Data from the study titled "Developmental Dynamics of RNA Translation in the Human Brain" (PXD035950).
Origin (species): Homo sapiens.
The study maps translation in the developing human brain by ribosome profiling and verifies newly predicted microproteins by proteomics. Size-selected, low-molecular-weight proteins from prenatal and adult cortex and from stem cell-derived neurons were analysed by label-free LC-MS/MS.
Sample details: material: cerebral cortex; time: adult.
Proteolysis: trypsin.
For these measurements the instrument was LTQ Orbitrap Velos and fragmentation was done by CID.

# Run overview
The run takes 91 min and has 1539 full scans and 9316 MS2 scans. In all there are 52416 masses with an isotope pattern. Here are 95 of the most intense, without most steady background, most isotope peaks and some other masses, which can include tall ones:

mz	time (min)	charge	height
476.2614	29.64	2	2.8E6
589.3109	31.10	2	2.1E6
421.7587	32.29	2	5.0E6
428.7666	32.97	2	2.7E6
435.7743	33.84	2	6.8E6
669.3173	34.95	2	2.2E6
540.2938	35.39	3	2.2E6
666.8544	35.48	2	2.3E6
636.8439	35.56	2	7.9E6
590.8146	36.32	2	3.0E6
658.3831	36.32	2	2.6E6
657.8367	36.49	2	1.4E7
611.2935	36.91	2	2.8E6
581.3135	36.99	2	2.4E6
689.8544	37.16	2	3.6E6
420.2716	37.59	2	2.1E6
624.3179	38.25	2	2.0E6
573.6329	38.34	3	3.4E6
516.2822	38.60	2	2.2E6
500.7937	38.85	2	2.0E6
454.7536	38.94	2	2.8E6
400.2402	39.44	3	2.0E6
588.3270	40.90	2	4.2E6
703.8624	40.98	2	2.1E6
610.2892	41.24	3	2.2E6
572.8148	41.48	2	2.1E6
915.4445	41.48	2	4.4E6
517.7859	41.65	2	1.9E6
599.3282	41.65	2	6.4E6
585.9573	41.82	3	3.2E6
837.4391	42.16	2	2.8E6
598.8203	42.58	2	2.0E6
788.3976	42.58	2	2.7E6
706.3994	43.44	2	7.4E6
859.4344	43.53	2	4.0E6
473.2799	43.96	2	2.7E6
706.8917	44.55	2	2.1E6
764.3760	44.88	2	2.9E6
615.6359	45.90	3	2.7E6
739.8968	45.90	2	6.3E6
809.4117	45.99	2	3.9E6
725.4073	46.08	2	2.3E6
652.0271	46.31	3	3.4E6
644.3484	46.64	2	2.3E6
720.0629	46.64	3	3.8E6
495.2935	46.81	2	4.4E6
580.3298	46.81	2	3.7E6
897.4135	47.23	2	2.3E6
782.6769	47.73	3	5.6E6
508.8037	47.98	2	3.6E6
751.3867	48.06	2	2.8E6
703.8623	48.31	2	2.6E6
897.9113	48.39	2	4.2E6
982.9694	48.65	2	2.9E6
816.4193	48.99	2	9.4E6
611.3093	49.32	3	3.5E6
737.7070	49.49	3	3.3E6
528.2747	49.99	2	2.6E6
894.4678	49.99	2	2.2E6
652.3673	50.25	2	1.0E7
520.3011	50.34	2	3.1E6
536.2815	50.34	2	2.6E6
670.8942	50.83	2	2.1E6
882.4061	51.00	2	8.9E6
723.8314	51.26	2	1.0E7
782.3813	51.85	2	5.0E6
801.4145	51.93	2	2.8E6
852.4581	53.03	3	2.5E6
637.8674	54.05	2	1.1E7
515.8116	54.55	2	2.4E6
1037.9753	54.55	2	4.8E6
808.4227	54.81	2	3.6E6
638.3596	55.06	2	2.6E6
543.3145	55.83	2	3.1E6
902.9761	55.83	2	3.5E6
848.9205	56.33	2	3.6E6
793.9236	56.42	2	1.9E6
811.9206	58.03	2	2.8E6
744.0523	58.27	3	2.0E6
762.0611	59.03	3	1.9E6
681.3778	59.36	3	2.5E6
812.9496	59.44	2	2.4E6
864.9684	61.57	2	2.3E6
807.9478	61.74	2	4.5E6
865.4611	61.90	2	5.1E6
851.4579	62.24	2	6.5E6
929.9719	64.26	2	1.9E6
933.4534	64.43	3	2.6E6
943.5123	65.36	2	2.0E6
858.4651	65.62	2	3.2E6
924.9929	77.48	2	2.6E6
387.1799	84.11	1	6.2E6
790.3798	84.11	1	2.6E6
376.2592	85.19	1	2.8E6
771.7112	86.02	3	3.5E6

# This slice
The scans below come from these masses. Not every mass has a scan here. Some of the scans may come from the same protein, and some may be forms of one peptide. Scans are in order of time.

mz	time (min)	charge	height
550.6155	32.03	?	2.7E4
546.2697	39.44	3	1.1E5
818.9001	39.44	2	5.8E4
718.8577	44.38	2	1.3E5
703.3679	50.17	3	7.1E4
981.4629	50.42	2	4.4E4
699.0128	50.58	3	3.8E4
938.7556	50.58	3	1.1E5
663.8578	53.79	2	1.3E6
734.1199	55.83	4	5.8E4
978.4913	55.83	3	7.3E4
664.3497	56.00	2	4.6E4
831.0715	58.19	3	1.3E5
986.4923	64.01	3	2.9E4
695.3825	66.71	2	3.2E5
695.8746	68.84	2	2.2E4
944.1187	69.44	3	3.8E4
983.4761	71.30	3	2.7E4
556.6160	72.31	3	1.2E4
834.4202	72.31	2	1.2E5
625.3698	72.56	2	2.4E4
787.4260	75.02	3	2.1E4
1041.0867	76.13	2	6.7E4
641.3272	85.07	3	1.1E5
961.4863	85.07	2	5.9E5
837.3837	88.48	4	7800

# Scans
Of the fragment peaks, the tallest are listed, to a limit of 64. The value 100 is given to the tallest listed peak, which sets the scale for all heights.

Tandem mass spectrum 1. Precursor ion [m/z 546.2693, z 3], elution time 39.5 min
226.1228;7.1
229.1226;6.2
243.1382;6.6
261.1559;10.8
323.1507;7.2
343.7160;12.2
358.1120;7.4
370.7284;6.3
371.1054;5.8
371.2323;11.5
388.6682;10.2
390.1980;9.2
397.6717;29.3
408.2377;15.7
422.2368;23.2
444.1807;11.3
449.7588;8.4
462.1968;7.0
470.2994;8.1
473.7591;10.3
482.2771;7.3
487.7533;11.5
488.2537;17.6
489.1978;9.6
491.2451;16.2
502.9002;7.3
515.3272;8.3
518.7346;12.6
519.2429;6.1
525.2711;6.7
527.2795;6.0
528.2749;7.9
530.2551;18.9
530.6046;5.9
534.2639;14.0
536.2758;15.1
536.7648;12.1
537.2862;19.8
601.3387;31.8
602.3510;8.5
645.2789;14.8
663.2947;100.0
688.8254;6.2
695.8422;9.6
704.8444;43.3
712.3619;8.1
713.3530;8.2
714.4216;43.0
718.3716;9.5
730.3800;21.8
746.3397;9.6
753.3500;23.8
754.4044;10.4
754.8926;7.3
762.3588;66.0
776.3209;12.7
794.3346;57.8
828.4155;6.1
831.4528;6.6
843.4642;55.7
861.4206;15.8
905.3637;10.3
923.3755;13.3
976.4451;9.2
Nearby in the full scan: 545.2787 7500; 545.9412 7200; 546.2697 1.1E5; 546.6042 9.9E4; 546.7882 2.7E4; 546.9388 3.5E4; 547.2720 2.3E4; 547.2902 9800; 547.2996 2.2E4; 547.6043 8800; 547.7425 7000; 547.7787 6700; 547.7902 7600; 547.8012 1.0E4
Peak annotations: 261.1559: y_2 +NK, 390.1980: y_3 +E, 491.2451: y_4 +T, 663.2947: y_6 +DG, 794.3346: y_7 +M, 397.6717: y_7++, 923.3755: y_8 +E, 462.1968: y_8++, 518.7346: y_9++ +I, 704.8444: y_12++ +KLM, 762.3588: y_13++ +D, 470.2994: b_4, 601.3387: b_5 +M, 714.4216: b_6 +I, 843.4642: b_7 +E, 422.2368: b_7++, 487.7533: b_8++ +M, 688.8254: b_12++, 530.2551: y_5-H2O, 645.2789: y_6-H2O, 776.3209: y_7-H2O, 388.6682: y_7-H2O++, 905.3637: y_8-H2O, 695.8422: y_12-H2O++, 753.3500: y_13-H2O++, 488.2537: int. DKLM, 489.1978: int. IEMD
Suggested sequence: IDKLMIEMDGTENK [very strong, 99%]
Source protein: Alpha-enolase (ENO1, P06733)

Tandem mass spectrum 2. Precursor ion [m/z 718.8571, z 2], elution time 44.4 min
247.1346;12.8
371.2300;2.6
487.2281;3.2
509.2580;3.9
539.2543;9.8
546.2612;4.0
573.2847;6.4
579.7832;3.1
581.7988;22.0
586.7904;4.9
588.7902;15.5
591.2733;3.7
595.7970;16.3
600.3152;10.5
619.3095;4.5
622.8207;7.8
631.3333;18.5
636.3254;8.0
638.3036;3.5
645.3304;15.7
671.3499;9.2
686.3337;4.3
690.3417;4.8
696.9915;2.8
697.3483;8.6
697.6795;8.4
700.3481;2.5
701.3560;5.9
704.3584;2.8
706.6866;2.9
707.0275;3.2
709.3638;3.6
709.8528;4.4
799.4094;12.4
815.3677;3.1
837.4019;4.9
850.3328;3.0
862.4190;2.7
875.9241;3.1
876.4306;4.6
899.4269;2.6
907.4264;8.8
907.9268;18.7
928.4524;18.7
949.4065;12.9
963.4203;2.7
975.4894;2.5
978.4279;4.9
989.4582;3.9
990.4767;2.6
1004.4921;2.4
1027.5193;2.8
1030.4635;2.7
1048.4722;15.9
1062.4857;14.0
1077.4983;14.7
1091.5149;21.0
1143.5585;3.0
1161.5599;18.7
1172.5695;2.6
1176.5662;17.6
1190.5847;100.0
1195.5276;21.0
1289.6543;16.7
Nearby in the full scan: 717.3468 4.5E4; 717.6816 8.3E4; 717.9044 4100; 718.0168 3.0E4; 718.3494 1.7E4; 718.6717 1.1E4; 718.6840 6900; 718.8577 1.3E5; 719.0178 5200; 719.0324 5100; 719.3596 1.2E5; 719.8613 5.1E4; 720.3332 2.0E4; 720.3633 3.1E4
Peak annotations: 509.2580: y_4, 638.3036: y_5 +E, 837.4019: y_8 +AGA, 1195.5276: y_11 +WGD, 600.3152: b_5, 671.3499: b_6 +A, 799.4094: b_8 +GA, 928.4524: b_9 +E, 1091.5149: b_10 +Y, 546.2612: b_10++, 1190.5847: b_11 +V, 595.7970: b_11++, 1289.6543: b_12 +V, 645.3304: b_12++, 1172.5695: b_11-H2O, 586.7904: b_11-H2O++, 636.3254: b_12-H2O++, 709.8528: prec-H2O++, 487.2281: int. KWGD
Suggested sequence: IKWGDAGAEYVVE [very strong, 99%]
Source protein: Glyceraldehyde-3-phosphate dehydrogenase (GAPDH, P04406)

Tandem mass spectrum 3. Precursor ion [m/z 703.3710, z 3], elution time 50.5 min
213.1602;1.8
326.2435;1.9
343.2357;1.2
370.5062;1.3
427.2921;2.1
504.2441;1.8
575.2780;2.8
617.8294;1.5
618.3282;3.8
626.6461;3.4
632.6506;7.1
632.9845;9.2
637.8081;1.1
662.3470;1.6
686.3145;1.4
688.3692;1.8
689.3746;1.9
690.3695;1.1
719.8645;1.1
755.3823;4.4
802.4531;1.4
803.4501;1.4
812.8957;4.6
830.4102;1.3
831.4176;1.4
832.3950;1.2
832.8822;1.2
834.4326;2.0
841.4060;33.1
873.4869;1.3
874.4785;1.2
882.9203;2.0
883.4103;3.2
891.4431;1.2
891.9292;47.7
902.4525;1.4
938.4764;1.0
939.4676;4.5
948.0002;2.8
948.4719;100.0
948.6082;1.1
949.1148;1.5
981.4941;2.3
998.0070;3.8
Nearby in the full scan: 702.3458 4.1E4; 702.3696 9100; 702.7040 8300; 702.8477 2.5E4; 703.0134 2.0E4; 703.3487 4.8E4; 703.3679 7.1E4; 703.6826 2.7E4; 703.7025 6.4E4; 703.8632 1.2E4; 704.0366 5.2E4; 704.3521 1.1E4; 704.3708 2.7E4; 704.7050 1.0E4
Peak annotations: 662.3470: y_12++, 719.8645: y_13++ +D, 755.3823: y_14++ +A, 812.8957: y_15++ +D, 841.4060: y_16++ +G, 891.9292: y_17++ +T, 948.4719: y_18++ +I, 632.6506: y_18+++, 998.0070: y_19++ +V, 213.1602: b_2 +IV, 326.2435: b_3 +I, 427.2921: b_4 +T, 981.4941: b_19++, 832.3950: y_16-H2O++, 882.9203: y_17-H2O++, 883.4103: y_17-NH3++, 939.4676: y_18-H2O++, 632.9845: y_18+++ 13C
Suggested sequence: IVITGDADIDHDQ[Deamidated]ALAQAIK [weak, 40%] or IVITGDADIDHDQALAQ[Deamidated]AIK [weak, 40%]
The peaks do not settle the modification site.
Source protein: Band 4.1-like protein 3 (EPB41L3, Q9Y2J2)

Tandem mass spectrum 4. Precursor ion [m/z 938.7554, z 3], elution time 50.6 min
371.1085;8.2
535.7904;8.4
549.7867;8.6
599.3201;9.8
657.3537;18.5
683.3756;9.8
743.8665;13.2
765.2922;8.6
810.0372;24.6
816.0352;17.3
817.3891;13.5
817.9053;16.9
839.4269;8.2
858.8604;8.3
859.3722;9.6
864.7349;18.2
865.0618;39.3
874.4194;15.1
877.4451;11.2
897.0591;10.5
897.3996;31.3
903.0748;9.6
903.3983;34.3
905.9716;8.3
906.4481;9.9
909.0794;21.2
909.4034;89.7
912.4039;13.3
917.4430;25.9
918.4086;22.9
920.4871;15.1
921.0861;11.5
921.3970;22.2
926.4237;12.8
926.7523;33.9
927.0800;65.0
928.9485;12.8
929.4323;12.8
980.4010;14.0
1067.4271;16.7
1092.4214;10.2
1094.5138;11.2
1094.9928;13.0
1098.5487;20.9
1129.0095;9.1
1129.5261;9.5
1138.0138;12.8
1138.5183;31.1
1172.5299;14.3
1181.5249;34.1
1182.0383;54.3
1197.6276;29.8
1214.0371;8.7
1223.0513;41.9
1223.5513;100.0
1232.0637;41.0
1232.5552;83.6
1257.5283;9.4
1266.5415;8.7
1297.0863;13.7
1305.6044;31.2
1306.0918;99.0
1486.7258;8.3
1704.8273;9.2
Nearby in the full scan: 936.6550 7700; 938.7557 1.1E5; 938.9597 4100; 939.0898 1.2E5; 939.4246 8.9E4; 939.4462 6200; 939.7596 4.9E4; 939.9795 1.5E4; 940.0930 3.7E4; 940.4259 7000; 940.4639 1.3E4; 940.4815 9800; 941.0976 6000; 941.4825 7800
Peak annotations: 980.4010: y_9, 1067.4271: y_10 +S, 858.8604: y_16++, 1098.5487: b_10, 549.7867: b_10++, 1197.6276: b_11 +V, 599.3201: b_11++, 1486.7258: b_14 +SSD, 743.8665: b_14++, 817.3891: b_15++ +F, 874.4194: b_16++ +N, 1094.5138: b_20++, 1138.0138: b_21++ +S, 1181.5249: b_22++ +S, 1232.0637: b_23++ +T, 1305.6044: b_24++ +F, 1257.5283: y_23-NH3++, 909.4034: b_17-NH3++, 1129.0095: b_21-H2O++, 1129.5261: b_21-NH3++, 1172.5299: b_22-H2O++, 1223.0513: b_23-H2O++, 1223.5513: b_23-NH3++, 1297.0863: b_24-NH3++, 1138.5183: b_21++ 13C, 1232.5552: b_23++ 13C
Suggested sequence: GILGYTEHQVVSSDFNSDTHSSTFDA [strong, 90%]
Source protein: Glyceraldehyde-3-phosphate dehydrogenase (GAPDH, P04406)

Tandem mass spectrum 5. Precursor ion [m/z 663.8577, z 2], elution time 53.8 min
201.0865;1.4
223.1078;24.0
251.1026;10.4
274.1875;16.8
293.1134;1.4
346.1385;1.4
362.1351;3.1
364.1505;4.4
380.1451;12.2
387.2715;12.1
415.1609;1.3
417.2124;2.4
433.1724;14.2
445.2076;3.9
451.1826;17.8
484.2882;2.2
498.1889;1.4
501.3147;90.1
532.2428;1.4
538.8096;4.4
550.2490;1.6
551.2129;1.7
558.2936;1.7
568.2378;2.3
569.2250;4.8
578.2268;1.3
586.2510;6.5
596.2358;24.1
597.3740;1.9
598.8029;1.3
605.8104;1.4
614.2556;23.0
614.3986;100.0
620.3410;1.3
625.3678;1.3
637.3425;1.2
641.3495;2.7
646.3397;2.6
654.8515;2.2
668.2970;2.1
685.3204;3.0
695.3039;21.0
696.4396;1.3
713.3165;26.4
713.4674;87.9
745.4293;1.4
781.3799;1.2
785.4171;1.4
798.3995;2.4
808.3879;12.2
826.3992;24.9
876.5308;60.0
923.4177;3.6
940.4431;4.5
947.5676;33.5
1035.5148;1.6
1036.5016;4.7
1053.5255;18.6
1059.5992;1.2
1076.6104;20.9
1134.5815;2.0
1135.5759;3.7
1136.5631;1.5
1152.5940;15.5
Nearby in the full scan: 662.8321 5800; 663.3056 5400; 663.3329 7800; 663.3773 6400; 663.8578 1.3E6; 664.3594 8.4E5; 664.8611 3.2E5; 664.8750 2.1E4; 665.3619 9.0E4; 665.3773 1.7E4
Peak annotations: 274.1875: y_2 +VR, 387.2715: y_3 +I, 501.3147: y_4 +N, 614.3986: y_5 +L, 713.4674: y_6 +V, 876.5308: y_7 +Y, 947.5676: y_8 +A, 1076.6104: y_9 +E, 538.8096: y_9++, 620.3410: y_10++ +Y, 251.1026: b_2 +SY, 380.1451: b_3 +E, 451.1826: b_4 +A, 713.3165: b_6 +YV, 826.3992: b_7 +L, 940.4431: b_8 +N, 1053.5255: b_9 +I, 1152.5940: b_10 +V, 484.2882: y_4-NH3, 597.3740: y_5-NH3, 696.4396: y_6-NH3, 362.1351: b_3-H2O, 433.1724: b_4-H2O, 596.2358: b_5-H2O, 695.3039: b_6-H2O, 808.3879: b_7-H2O, 923.4177: b_8-NH3, 1035.5148: b_9-H2O, 1036.5016: b_9-NH3, 1134.5815: b_10-H2O, 1135.5759: b_10-NH3, 223.1078: a_2, 685.3204: a_6, 798.3995: a_7, 654.8515: prec-H2O++, 201.0865: int. EA, 293.1134: int. YE, 346.1385: int. YEA-H2O, 364.1505: int. YEA
Suggested sequence: SYEAYVLNIVR [very strong, 99%]
Source protein: Sodium/potassium-transporting ATPase subunit beta-1 (ATP1B1, P05026)

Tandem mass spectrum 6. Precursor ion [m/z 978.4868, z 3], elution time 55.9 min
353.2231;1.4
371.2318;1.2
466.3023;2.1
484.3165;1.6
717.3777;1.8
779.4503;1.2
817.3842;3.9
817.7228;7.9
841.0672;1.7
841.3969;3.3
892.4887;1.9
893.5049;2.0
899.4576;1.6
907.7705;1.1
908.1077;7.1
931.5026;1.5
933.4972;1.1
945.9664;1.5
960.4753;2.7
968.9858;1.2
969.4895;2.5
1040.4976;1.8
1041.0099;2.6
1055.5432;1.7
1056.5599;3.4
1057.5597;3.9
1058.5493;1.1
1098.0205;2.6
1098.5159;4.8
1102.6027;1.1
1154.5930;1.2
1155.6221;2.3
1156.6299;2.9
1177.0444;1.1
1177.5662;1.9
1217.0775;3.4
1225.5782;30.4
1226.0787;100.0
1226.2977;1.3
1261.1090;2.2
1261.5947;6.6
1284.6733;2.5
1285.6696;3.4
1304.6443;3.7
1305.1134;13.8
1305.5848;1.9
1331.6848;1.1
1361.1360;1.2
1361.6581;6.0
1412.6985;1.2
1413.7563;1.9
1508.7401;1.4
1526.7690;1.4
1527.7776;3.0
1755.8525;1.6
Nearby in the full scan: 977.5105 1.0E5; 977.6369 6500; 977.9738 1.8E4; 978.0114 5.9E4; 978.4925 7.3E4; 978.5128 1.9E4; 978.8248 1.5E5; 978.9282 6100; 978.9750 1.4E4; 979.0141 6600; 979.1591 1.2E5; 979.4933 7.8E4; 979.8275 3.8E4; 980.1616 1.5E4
Peak annotations: 1040.4976: y_18++, 1098.0205: y_19++ +D, 1177.0444: y_21++ +SA, 1225.5782: y_22++ +P, 1261.1090: y_23++ +A, 1361.1360: y_25++ +IS, 907.7705: y_25+++, 484.3165: b_5, 969.4895: b_19++, 1217.0775: y_22-NH3++, 466.3023: b_5-H2O, 960.4753: b_19-H2O++, 1098.5159: y_19++ 13C
Suggested sequence: VIISAPSADAPMFVMGVNHEKYDNSLK [strong, 90%]
Source protein: Glyceraldehyde-3-phosphate dehydrogenase (GAPDH, P04406)

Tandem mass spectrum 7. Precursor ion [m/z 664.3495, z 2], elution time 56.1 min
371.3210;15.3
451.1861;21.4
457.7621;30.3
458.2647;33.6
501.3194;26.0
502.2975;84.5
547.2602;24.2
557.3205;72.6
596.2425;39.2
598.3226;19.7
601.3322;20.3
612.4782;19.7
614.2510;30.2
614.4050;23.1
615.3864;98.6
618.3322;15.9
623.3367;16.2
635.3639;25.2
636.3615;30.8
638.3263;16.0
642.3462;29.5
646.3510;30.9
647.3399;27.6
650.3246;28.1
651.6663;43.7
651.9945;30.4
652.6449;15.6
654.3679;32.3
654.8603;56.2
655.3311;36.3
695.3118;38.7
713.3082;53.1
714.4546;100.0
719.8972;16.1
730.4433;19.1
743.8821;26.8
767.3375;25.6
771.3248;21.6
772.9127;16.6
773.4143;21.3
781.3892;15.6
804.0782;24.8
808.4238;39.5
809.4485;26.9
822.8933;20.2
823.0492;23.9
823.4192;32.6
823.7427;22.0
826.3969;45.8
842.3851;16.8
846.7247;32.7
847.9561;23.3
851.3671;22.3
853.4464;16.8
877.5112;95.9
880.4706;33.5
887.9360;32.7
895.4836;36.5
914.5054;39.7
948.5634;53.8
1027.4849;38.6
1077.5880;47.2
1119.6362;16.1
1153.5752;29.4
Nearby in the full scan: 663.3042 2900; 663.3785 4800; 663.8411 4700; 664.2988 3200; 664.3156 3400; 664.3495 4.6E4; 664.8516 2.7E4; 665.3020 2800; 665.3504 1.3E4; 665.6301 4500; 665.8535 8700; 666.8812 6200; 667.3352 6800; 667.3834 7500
Relative to scan 5, this peptide measures about 0.98 Da heavier. Recurring here: scan 5's b_4, b_6 and b_7. Shifted by that mass: scan 5's b_10 to 1153.5752, y_4 to 502.2975, y_5 to 615.3864, y_6 to 714.4546, y_7 to 877.5112.
Peak annotations: 502.2975: y_4, 615.3864: y_5 +L, 714.4546: y_6 +V, 877.5112: y_7 +Y, 948.5634: y_8 +A, 1077.5880: y_9 +E, 451.1861: b_4, 614.2510: b_5 +Y, 713.3082: b_6 +V, 826.3969: b_7 +L, 1153.5752: b_10 +N[Deamidated]IV, 596.2425: b_5-H2O, 695.3118: b_6-H2O, 655.3311: prec-H2O++
Suggested sequence: SYEAYVLN[Deamidated]IVR [strong, 85%]
Source protein: Sodium/potassium-transporting ATPase subunit beta-1 (ATP1B1, P05026)

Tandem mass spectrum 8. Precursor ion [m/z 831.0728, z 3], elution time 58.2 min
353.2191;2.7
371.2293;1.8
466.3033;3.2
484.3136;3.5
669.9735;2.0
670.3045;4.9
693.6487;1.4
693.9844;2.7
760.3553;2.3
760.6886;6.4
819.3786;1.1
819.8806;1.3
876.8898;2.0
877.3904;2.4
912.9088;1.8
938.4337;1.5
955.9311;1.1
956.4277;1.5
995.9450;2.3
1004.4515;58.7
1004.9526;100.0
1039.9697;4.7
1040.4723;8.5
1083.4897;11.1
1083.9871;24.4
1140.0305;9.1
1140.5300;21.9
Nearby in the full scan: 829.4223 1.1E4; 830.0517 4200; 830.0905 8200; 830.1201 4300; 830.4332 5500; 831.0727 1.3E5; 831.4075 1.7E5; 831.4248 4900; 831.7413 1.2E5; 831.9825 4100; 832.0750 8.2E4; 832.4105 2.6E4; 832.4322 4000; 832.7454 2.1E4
Relative to scan 6, the neutral mass is about 442.24 Da lighter. The peaks in common include that scan's b_5. Shifted by that mass, divided by the ion's charge: scan 6's y_18++ to 819.3786 (y_14++ here), y_19++ to 876.8898 (y_15++ here), y_21++ to 955.9311 (y_17++ here), y_22++ to 1004.4515 (y_18++ here), y_23++ to 1039.9697 (y_19++ here).
Peak annotations: 819.3786: y_14++, 876.8898: y_15++ +D, 955.9311: y_17++ +SA, 1004.4515: y_18++ +P, 1039.9697: y_19++ +A, 1083.4897: y_20++ +S, 1140.0305: y_21++ +I, 760.3553: y_21+++, 484.3136: b_5, 995.9450: y_18-NH3++, 466.3033: b_5-H2O, 819.8806: y_14++ 13C, 877.3904: y_15++ 13C, 956.4277: y_17++ 13C, 1004.9526: y_18++ 13C, 1040.4723: y_19++ 13C, 1083.9871: y_20++ 13C, 1140.5300: y_21++ 13C
Suggested sequence: VIISAPSADAPMFVMGVNHEKYD [strong, 90%]
Source protein: Glyceraldehyde-3-phosphate dehydrogenase (GAPDH, P04406)

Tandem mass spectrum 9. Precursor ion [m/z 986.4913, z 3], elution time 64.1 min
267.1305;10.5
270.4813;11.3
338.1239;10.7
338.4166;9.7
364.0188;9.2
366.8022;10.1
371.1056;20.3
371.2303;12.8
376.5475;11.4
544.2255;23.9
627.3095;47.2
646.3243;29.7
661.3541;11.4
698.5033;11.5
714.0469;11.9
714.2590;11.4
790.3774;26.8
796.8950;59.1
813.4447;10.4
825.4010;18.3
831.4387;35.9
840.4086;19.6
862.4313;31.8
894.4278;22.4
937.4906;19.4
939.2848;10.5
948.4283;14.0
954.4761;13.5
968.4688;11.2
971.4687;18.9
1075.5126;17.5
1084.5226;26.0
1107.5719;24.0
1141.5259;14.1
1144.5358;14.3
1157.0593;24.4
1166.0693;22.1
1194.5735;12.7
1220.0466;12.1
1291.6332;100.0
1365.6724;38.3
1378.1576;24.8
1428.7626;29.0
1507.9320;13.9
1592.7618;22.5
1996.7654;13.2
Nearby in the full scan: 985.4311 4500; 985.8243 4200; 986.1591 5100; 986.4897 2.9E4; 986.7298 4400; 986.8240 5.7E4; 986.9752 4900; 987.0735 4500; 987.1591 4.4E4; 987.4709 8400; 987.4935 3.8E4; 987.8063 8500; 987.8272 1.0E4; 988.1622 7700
Peak annotations: 627.3095: y_5, 790.3774: y_6 +Y, 1194.5735: y_9 +LQY, 1291.6332: y_10 +P, 646.3243: y_10++, 1592.7618: y_13 +PGF, 796.8950: y_13++, 840.4086: y_14++ +S, 937.4906: b_8, 1107.5719: b_10 +GL, 1365.6724: b_13 +GNS, 1084.5226: b_20++, 1166.0693: b_21++ +Y, 1075.5126: y_19-H2O++, 825.4010: b_16-NH3++, 1157.0593: b_21-H2O++
Suggested sequence: KVGNVEYFGLGNSPGFPLQYYPYYGK [strong, 90%]
Source protein: Sodium/potassium-transporting ATPase subunit beta-1 (ATP1B1, P05026)

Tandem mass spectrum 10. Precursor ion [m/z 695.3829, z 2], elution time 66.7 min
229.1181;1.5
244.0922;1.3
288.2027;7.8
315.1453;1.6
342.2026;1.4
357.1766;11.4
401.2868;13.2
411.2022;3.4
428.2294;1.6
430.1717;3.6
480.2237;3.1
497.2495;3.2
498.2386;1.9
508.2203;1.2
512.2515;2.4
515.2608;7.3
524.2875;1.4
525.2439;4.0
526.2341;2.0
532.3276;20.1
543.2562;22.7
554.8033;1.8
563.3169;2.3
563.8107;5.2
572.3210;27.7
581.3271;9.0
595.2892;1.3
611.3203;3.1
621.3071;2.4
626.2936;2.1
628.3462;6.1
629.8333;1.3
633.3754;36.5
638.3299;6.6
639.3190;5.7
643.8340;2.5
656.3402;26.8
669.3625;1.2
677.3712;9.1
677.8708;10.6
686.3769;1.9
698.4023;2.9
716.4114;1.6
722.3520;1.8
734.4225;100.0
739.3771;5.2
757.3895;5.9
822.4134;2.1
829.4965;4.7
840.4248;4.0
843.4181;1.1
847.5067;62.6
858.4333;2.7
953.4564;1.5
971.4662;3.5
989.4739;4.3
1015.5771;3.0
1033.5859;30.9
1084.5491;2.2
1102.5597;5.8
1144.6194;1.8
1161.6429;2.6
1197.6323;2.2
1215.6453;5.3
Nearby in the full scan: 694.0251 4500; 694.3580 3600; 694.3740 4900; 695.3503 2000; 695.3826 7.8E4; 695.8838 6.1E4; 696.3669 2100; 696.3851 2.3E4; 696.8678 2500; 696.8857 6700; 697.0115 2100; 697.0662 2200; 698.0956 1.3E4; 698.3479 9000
Peak annotations: 288.2027: y_2 +LR, 401.2868: y_3 +L, 532.3276: y_4 +M, 633.3754: y_5 +T, 734.4225: y_6 +T, 847.5067: y_7 +L, 1033.5859: y_8 +W, 1161.6429: y_9 +Q, 581.3271: y_9++, 229.1181: b_2 +LD, 357.1766: b_3 +Q, 543.2562: b_4 +W, 656.3402: b_5 +L, 757.3895: b_6 +T, 858.4333: b_7 +T, 989.4739: b_8 +M, 1102.5597: b_9 +L, 1215.6453: b_10 +L, 716.4114: y_6-H2O, 829.4965: y_7-H2O, 1015.5771: y_8-H2O, 1144.6194: y_9-NH3, 572.3210: y_9-H2O++, 629.8333: y_10-H2O++, 525.2439: b_4-H2O, 526.2341: b_4-NH3, 638.3299: b_5-H2O, 639.3190: b_5-NH3, 739.3771: b_6-H2O, 840.4248: b_7-H2O, 971.4662: b_8-H2O, 1084.5491: b_9-H2O, 1197.6323: b_10-H2O, 515.2608: a_4, 628.3462: a_5, 686.3769: prec-H2O++, 244.0922: int. DQ, 315.1453: int. QW, 428.2294: int. QWL, 430.1717: int. DQW
Suggested sequence: LDQWLTTMLLR [very strong, 98%]
Source protein: Beta-soluble NSF attachment protein (NAPB, Q9H115) (or a close relative)

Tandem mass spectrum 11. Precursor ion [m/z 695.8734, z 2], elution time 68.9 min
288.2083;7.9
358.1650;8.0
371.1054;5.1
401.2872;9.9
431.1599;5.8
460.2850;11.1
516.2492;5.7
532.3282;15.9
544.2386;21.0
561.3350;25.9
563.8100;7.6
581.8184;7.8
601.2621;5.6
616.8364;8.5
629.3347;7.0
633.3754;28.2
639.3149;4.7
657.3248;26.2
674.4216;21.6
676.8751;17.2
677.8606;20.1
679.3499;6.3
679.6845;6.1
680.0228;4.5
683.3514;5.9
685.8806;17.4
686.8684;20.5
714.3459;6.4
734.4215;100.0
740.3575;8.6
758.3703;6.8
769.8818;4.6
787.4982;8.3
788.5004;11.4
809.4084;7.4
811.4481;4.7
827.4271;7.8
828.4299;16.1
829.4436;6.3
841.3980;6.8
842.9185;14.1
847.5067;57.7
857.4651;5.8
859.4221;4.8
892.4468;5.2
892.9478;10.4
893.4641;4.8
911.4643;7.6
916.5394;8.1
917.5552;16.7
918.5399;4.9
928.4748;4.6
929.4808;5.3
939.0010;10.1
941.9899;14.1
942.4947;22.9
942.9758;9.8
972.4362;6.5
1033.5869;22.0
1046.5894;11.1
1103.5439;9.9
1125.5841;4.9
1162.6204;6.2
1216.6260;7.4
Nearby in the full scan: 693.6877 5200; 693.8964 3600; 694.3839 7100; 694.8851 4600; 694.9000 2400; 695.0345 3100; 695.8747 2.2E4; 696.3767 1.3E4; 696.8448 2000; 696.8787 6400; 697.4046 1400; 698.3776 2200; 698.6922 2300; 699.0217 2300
Compared with scan 10, the neutral mass is about 0.98 Da heavier. Recurring here: that scan's y_3, y_4, y_5, y_6, y_7 and y_8. Moved by the same mass: that scan's b_3 to 358.1650, b_4 to 544.2386, b_5 to 657.3248, b_6 to 758.3703, b_7 to 859.4221.
Peak annotations: 401.2872: y_3 +LLR, 532.3282: y_4 +M, 633.3754: y_5 +T, 734.4215: y_6 +T, 847.5067: y_7 +L, 1033.5869: y_8 +W, 1162.6204: y_9 +Q[Deamidated], 581.8184: y_9++, 358.1650: b_3 +LDQ[Deamidated], 544.2386: b_4 +W, 657.3248: b_5 +L, 758.3703: b_6 +T, 859.4221: b_7 +T, 1103.5439: b_9 +ML, 1216.6260: b_10 +L, 639.3149: b_5-H2O, 740.3575: b_6-H2O, 516.2492: a_4, 686.8684: prec-H2O++
Suggested sequence: LDQ[Deamidated]WLTTMLLR [very strong, 98%]
Source protein: Beta-soluble NSF attachment protein (NAPB, Q9H115) (or a close relative)

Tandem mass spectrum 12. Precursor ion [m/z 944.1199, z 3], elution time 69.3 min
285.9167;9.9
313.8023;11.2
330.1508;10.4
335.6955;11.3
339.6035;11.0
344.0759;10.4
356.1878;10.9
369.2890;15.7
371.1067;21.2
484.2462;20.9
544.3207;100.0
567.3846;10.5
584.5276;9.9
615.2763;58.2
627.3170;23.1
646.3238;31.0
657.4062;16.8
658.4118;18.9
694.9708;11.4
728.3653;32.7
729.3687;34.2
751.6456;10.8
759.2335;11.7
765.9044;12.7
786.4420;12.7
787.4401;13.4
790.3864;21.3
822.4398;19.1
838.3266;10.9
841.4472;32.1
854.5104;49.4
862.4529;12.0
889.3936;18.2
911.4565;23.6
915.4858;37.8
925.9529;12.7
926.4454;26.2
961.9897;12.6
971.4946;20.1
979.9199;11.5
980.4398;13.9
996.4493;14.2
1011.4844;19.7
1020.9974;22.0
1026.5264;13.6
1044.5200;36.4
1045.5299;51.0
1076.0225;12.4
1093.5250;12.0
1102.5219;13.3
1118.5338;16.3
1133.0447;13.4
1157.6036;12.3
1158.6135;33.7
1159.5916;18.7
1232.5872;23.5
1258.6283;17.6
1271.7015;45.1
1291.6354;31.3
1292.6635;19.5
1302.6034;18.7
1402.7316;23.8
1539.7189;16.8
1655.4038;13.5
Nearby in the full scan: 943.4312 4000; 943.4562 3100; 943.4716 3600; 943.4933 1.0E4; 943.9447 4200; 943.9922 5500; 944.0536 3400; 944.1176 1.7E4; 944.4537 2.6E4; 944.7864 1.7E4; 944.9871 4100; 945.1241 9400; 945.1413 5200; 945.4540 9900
Peak annotations: 627.3170: y_5, 790.3864: y_6 +Y, 1291.6354: y_10, 646.3238: y_10++, 926.4454: y_16++, 1011.4844: y_18++ +GL, 1539.7189: b_15, 889.3936: y_15-NH3++, 1076.0225: y_19-H2O++
Suggested sequence: VGNVEYFGLGN[Deamidated]SPGFPLQYYPYYGK [weak, 40%] or VGN[Deamidated]VEYFGLGNSPGFPLQYYPYYGK [very weak, 15%]
The peaks do not settle the modification site.
Source protein: Sodium/potassium-transporting ATPase subunit beta-1 (ATP1B1, P05026), if the peptide is right

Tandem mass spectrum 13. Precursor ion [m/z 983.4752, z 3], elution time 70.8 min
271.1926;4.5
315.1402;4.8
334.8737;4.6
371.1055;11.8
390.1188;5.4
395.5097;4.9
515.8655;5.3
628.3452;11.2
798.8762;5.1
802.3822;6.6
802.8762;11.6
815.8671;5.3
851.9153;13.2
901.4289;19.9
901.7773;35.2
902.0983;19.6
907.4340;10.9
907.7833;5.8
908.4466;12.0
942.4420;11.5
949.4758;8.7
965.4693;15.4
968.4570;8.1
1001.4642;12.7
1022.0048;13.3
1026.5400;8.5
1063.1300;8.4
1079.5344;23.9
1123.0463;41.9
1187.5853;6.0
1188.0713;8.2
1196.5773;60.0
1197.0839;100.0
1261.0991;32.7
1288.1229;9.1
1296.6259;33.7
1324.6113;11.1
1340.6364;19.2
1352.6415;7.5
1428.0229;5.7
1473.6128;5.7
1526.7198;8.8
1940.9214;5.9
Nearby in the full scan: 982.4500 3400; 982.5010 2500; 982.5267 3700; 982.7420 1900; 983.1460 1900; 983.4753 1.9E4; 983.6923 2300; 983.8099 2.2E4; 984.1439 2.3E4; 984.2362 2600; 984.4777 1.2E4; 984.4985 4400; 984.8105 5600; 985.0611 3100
Peak annotations: 1324.6113: y_12, 802.3822: y_15++ +AHA, 851.9153: y_16++ +V, 908.4466: y_17++ +L, 965.4693: y_18++ +N, 1022.0048: y_19++ +L, 1079.5344: y_20++ +D, 1123.0463: y_21++ +S, 1196.5773: y_22++ +F, 1261.0991: y_23++ +E, 1296.6259: y_24++ +A, 907.4340: y_25+++ +Q, 1187.5853: y_22-H2O++, 1188.0713: y_22-NH3++, 1288.1229: y_24-NH3++, 1001.4642: b_9-H2O, 1197.0839: y_22++ 13C
Suggested sequence: VEQAEFSDLNLVAHAN[Deamidated]GGFSVDMEVLR [weak, 40%]
Source protein: Synapsin-1 (SYN1, P17600), if the peptide is right

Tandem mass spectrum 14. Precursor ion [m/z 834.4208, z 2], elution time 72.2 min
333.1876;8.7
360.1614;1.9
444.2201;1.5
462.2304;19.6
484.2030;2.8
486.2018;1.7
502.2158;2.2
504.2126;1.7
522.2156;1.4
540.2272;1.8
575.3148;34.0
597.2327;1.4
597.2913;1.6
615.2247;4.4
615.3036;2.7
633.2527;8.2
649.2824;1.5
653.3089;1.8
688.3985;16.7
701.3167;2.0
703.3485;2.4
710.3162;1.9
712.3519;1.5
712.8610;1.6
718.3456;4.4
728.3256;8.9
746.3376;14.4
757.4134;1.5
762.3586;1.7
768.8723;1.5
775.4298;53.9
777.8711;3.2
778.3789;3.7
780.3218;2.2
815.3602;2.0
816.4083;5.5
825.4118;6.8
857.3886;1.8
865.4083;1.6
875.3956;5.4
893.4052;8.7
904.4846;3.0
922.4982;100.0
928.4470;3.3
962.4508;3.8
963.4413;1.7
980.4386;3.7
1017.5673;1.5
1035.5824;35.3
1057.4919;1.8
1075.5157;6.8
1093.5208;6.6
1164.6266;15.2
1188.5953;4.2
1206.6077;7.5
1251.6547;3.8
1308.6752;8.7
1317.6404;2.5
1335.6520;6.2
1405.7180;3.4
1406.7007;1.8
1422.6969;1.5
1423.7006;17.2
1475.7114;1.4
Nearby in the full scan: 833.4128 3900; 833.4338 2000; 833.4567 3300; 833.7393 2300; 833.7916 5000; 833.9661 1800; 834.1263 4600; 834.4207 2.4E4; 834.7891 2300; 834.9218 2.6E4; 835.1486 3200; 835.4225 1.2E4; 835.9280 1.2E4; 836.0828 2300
Peak annotations: 333.1876: y_3 +SAR, 462.2304: y_4 +E, 575.3148: y_5 +L, 688.3985: y_6 +L, 775.4298: y_7 +S, 922.4982: y_8 +F, 1035.5824: y_9 +I, 1164.6266: y_10 +E, 1251.6547: y_11 +S, 1308.6752: y_12 +G, 1423.7006: y_13 +D, 712.3519: y_13++, 777.8711: y_14++ +M, 360.1614: b_3 +LMD, 504.2126: b_5 +GS, 633.2527: b_6 +E, 746.3376: b_7 +I, 893.4052: b_8 +F, 980.4386: b_9 +S, 1093.5208: b_10 +L, 1206.6077: b_11 +L, 1335.6520: b_12 +E, 444.2201: y_4-H2O, 757.4134: y_7-H2O, 904.4846: y_8-H2O, 1017.5673: y_9-H2O, 703.3485: y_13-H2O++, 768.8723: y_14-H2O++, 486.2018: b_5-H2O, 728.3256: b_7-H2O, 875.3956: b_8-H2O, 1075.5157: b_10-H2O, 1188.5953: b_11-H2O, 1317.6404: b_12-H2O, 1475.7114: b_14-H2O, 718.3456: a_7, 865.4083: a_8, 825.4118: prec-H2O++, 778.3789: y_14++ 13C
Suggested sequence: LMDGSEIFSLLESAR [very strong, 99%]
Source protein: Band 4.1-like protein 3 (EPB41L3, Q9Y2J2)

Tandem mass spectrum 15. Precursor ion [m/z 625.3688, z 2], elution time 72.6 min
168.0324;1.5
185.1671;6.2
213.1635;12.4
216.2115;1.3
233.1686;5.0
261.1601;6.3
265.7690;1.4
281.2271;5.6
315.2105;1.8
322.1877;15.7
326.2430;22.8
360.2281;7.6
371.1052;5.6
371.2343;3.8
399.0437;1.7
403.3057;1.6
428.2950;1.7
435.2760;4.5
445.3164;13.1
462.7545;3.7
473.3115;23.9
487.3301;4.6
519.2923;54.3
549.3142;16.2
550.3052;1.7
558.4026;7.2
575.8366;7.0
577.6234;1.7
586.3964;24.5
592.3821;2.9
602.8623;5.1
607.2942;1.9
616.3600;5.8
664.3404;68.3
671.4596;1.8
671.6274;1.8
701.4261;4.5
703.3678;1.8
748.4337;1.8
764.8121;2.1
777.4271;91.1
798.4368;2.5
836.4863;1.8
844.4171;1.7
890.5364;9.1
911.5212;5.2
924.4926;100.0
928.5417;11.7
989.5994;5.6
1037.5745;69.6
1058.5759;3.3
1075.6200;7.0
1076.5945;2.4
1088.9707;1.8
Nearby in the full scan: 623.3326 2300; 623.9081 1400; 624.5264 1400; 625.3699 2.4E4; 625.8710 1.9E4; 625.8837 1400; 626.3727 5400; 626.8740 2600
Peak annotations: 322.1877: y_2 +FR, 435.2760: y_3 +I, 549.3142: y_4 +N, 664.3404: y_5 +D, 777.4271: y_6 +I, 924.4926: y_7 +F, 462.7545: y_7++, 1037.5745: y_8 +L, 519.2923: y_8++, 575.8366: y_9++ +L, 213.1635: b_2 +VL, 326.2430: b_3 +L, 473.3115: b_4 +F, 586.3964: b_5 +I, 701.4261: b_6 +D, 928.5417: b_8 +NI, 1075.6200: b_9 +F, 798.4368: b_7-NH3, 911.5212: b_8-NH3, 185.1671: a_2, 445.3164: a_4, 558.4026: a_5, 616.3600: prec-H2O++, 261.1601: int. LF, 487.3301: int. LLFI
Suggested sequence: VLLFIDNIFR [very strong, 99%]
Source protein: ATP synthase F(1) complex subunit beta, mitochondrial (ATP5F1B, P06576)

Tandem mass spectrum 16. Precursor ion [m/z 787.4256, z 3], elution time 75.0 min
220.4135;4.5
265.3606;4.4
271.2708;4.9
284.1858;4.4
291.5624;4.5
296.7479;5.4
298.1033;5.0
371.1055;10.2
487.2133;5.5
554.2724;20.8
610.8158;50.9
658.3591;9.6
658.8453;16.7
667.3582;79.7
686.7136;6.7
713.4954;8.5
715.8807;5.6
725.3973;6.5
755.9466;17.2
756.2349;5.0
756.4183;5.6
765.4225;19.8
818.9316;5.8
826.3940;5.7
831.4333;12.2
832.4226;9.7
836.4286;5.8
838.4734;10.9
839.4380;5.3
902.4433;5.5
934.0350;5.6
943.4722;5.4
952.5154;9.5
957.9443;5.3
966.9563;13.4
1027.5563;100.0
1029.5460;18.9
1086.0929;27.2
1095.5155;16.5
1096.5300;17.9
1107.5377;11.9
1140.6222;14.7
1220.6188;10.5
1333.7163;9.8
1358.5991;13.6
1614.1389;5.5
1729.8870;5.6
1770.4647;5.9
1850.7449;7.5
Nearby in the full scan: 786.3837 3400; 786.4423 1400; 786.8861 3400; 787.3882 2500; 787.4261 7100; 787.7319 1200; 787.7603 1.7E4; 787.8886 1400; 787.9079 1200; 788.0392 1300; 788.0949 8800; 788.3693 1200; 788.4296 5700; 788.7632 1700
Peak annotations: 831.4333: y_8, 1027.5563: y_10 +PV, 1140.6222: y_11 +L, 1107.5377: b_11, 554.2724: b_11++, 1220.6188: b_12 +I, 610.8158: b_12++, 1333.7163: b_13 +L, 667.3582: b_13++, 715.8807: b_14++ +P, 765.4225: b_15++ +V, 1029.5460: b_20++, 1086.0929: b_21++ +I, 658.3591: b_13-H2O++, 658.8453: b_13-NH3++, 756.4183: b_15-H2O++
Suggested sequence: HIADLAGNSEVILPVPAFNVING [strong, 90%]
Source protein: Alpha-enolase (ENO1, P06733)

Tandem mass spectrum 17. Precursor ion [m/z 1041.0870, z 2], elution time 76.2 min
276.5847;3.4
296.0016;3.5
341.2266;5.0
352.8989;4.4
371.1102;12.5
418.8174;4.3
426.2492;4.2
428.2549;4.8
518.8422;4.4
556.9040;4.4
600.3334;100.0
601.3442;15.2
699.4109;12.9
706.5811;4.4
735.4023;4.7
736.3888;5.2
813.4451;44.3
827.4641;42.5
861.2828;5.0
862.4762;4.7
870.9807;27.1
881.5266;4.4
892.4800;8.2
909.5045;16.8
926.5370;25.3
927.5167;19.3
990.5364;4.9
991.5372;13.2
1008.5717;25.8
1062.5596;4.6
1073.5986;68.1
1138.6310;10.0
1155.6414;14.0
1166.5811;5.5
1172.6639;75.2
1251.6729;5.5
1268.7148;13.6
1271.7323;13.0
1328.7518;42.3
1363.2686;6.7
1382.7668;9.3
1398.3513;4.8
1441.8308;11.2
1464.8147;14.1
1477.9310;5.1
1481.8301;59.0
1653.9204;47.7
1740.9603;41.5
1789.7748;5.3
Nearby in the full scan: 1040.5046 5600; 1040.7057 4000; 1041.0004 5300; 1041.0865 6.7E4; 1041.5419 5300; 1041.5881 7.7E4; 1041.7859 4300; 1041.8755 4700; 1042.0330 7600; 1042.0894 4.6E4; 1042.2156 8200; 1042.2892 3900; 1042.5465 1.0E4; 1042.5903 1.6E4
Peak annotations: 600.3334: y_5, 699.4109: y_6 +V, 813.4451: y_7 +N, 926.5370: y_8 +L, 1073.5986: y_9 +F, 1172.6639: y_10 +V, 1271.7323: y_11 +V, 1328.7518: y_12 +G, 1441.8308: y_13 +L, 1653.9204: y_15 +PD, 827.4641: y_15++, 1740.9603: y_16 +S, 870.9807: y_16++, 927.5167: y_17++ +I, 428.2549: b_4, 909.5045: b_9, 1008.5717: b_10 +V, 1155.6414: b_11 +F, 1268.7148: b_12 +L, 1382.7668: b_13 +N, 1481.8301: b_14 +V, 862.4762: y_16-NH3++, 735.4023: b_7-H2O, 736.3888: b_7-NH3, 892.4800: b_9-NH3, 991.5372: b_10-NH3, 1464.8147: b_14-NH3
Suggested sequence: NLISPDLGVVFLNVPENLK [very strong, 99%]
Source protein: Microtubule-associated protein 1B (MAP1B, P46821)

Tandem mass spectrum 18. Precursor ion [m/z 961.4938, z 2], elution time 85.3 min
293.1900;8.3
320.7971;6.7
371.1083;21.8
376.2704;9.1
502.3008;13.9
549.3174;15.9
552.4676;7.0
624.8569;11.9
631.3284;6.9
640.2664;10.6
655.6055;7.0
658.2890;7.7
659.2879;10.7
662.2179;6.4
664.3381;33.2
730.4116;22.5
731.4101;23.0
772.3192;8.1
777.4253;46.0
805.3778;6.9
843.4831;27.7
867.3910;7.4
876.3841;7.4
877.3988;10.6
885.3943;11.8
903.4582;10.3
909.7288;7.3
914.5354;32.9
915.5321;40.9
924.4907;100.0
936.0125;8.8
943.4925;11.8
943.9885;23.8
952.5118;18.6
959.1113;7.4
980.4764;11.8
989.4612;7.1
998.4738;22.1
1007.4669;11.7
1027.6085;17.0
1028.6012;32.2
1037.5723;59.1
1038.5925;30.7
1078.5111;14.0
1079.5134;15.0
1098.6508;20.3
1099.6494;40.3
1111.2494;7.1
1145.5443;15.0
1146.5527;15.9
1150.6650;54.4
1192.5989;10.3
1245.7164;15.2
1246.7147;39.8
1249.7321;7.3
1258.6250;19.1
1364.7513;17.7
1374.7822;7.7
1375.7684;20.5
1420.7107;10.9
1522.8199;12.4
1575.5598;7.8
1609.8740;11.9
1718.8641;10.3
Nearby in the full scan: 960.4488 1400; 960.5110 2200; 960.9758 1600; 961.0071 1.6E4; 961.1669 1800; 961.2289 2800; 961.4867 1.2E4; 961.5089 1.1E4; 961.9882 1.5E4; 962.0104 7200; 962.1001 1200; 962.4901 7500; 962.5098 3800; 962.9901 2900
Against scan 15, this peptide measures about 672.25 Da heavier. The peaks in common include scan 15's y_4, y_5, y_6, y_7 and y_8. Moved by the same mass: scan 15's b_2 to 885.3943 (b_8 here), b_3 to 998.4738 (b_9 here), b_4 to 1145.5443 (b_10 here), b_5 to 1258.6250 (b_11 here).
Peak annotations: 549.3174: y_4, 664.3381: y_5 +D, 777.4253: y_6 +I, 924.4907: y_7 +F, 1037.5723: y_8 +L, 1150.6650: y_9 +L, 1249.7321: y_10 +V, 1364.7513: y_11 +D, 772.3192: b_7, 885.3943: b_8 +L, 998.4738: b_9 +L, 1145.5443: b_10 +F, 1258.6250: b_11 +I, 867.3910: b_8-H2O, 980.4764: b_9-H2O, 1146.5527: b_10 13C
Suggested sequence: DQEGQDVLLFIDNIFR [strong, 90%]
Source protein: ATP synthase F(1) complex subunit beta, mitochondrial (ATP5F1B, P06576)
Likely co-fragmented peptide: GPGTSFEFALAIVEALNGK (2+, m/z 961.01): 502.3008: y_5, 730.4116: y_7, 1027.6085: y_10, 1078.5111: b_11, 1098.6508: y_11, 1245.7164: y_12

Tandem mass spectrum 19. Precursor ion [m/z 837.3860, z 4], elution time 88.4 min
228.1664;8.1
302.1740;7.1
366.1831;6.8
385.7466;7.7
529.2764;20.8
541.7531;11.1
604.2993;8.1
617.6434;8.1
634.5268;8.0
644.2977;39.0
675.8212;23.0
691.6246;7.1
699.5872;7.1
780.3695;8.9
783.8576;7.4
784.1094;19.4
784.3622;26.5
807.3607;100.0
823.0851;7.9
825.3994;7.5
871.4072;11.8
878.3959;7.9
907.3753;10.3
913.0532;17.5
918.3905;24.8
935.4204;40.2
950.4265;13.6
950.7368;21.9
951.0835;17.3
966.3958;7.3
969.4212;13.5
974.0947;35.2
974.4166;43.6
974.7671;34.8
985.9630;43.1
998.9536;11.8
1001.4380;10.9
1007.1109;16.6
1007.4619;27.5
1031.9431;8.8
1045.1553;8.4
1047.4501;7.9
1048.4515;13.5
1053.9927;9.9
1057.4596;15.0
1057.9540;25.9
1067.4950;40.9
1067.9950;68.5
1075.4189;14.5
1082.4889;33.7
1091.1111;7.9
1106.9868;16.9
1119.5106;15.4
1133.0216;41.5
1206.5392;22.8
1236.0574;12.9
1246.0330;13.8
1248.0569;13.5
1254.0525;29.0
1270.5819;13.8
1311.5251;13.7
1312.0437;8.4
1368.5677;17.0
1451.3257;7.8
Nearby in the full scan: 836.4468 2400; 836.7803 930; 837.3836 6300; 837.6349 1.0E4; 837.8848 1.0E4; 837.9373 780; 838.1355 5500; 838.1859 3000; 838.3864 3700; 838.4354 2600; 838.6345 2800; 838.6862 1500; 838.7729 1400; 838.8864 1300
Peak annotations: 529.2764: y_5, 644.2977: y_6 +D, 807.3607: y_7 +Y, 935.4204: y_8 +Q, 1082.4889: y_9 +F, 541.7531: y_9++, 998.9536: y_16++, 1075.4189: y_17++ +D[Cation:Ca], 1254.0525: y_20++ +PFI, 1368.5677: y_22++ +ND, 950.4265: y_23+++ +I, 974.0947: y_24+++ +A, 1007.1109: y_25+++ +V, 783.8576: y_26++++ +I, 918.3905: y_8-NH3, 784.1094: y_26++++ 13C, 784.3622: y_26++++ 13C2
Suggested sequence: VDIVAINDPFIDLNYMVYMFQYDSTHGK with a calcium ion in place of two protons (+37.947 Da); the site is not settled [weak, 40%]
Source protein: Glyceraldehyde-3-phosphate dehydrogenase (GAPDH, P04406), if the peptide is right

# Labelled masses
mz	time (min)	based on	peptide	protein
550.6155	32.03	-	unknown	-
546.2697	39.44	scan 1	IDKLMIEMDGTENK	ENO1
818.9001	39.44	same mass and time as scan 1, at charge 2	IDKLMIEMDGTENK	ENO1
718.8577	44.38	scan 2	IKWGDAGAEYVVE	GAPDH
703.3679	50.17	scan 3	IVITGDADIDHDQ[Deamidated]ALAQAIK (site uncertain)	EPB41L3
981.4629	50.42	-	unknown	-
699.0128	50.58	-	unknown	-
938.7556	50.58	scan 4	GILGYTEHQVVSSDFNSDTHSSTFDA	GAPDH
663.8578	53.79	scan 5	SYEAYVLNIVR	ATP1B1
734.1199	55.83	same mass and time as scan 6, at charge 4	VIISAPSADAPMFVMGVNHEKYDNSLK	GAPDH
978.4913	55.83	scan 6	VIISAPSADAPMFVMGVNHEKYDNSLK	GAPDH
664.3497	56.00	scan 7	SYEAYVLN[Deamidated]IVR	ATP1B1
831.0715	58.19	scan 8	VIISAPSADAPMFVMGVNHEKYD	GAPDH
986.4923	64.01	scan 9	KVGNVEYFGLGNSPGFPLQYYPYYGK	ATP1B1
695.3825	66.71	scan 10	LDQWLTTMLLR	NAPB (or a close relative)
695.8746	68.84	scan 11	LDQ[Deamidated]WLTTMLLR	NAPB (or a close relative)
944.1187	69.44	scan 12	VGNVEYFGLGN[Deamidated]SPGFPLQYYPYYGK (only a guess)	ATP1B1, if the peptide is right
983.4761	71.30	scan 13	VEQAEFSDLNLVAHAN[Deamidated]GGFSVDMEVLR (only a guess)	SYN1, if the peptide is right
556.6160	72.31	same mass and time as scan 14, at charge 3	LMDGSEIFSLLESAR	EPB41L3
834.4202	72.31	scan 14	LMDGSEIFSLLESAR	EPB41L3
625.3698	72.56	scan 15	VLLFIDNIFR	ATP5F1B
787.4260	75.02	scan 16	HIADLAGNSEVILPVPAFNVING	ENO1
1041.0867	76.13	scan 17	NLISPDLGVVFLNVPENLK	MAP1B
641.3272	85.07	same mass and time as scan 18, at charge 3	DQEGQDVLLFIDNIFR	ATP5F1B
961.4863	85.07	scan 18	DQEGQDVLLFIDNIFR	ATP5F1B
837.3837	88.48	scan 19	VDIVAINDPFIDLNYMVYMFQYDSTHGK and a calcium ion in place of two protons (+37.947 Da), position not fixed by the fragments (only a guess)	GAPDH, if the peptide is right

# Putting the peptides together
- Scans 1 and 16: 2 peptides of Alpha-enolase (ENO1, P06733). These scans cover residues 90-103 and 133-155 of its 434 residues.
- Scans 2, 4, 6 and 8: 4 peptides of Glyceraldehyde-3-phosphate dehydrogenase (GAPDH, P04406). These scans cover residues 85-97, 119-145 and 272-297 of its 335 residues. Scan 19 may belong here too.
- Scans 3 and 14: 2 peptides of Band 4.1-like protein 3 (EPB41L3, Q9Y2J2). These scans cover residues 792-806 and 1039-1058 of its 1087 residues.
- Scans 5, 7 and 9: 2 peptides of Sodium/potassium-transporting ATPase subunit beta-1 (ATP1B1, P05026). These scans cover residues 97-107 and 223-248 of its 303 residues. Scan 12 may belong here too.
- Scans 15 and 18: 2 peptides of ATP synthase F(1) complex subunit beta, mitochondrial (ATP5F1B, P06576). These scans cover residues 295-310 of its 529 residues.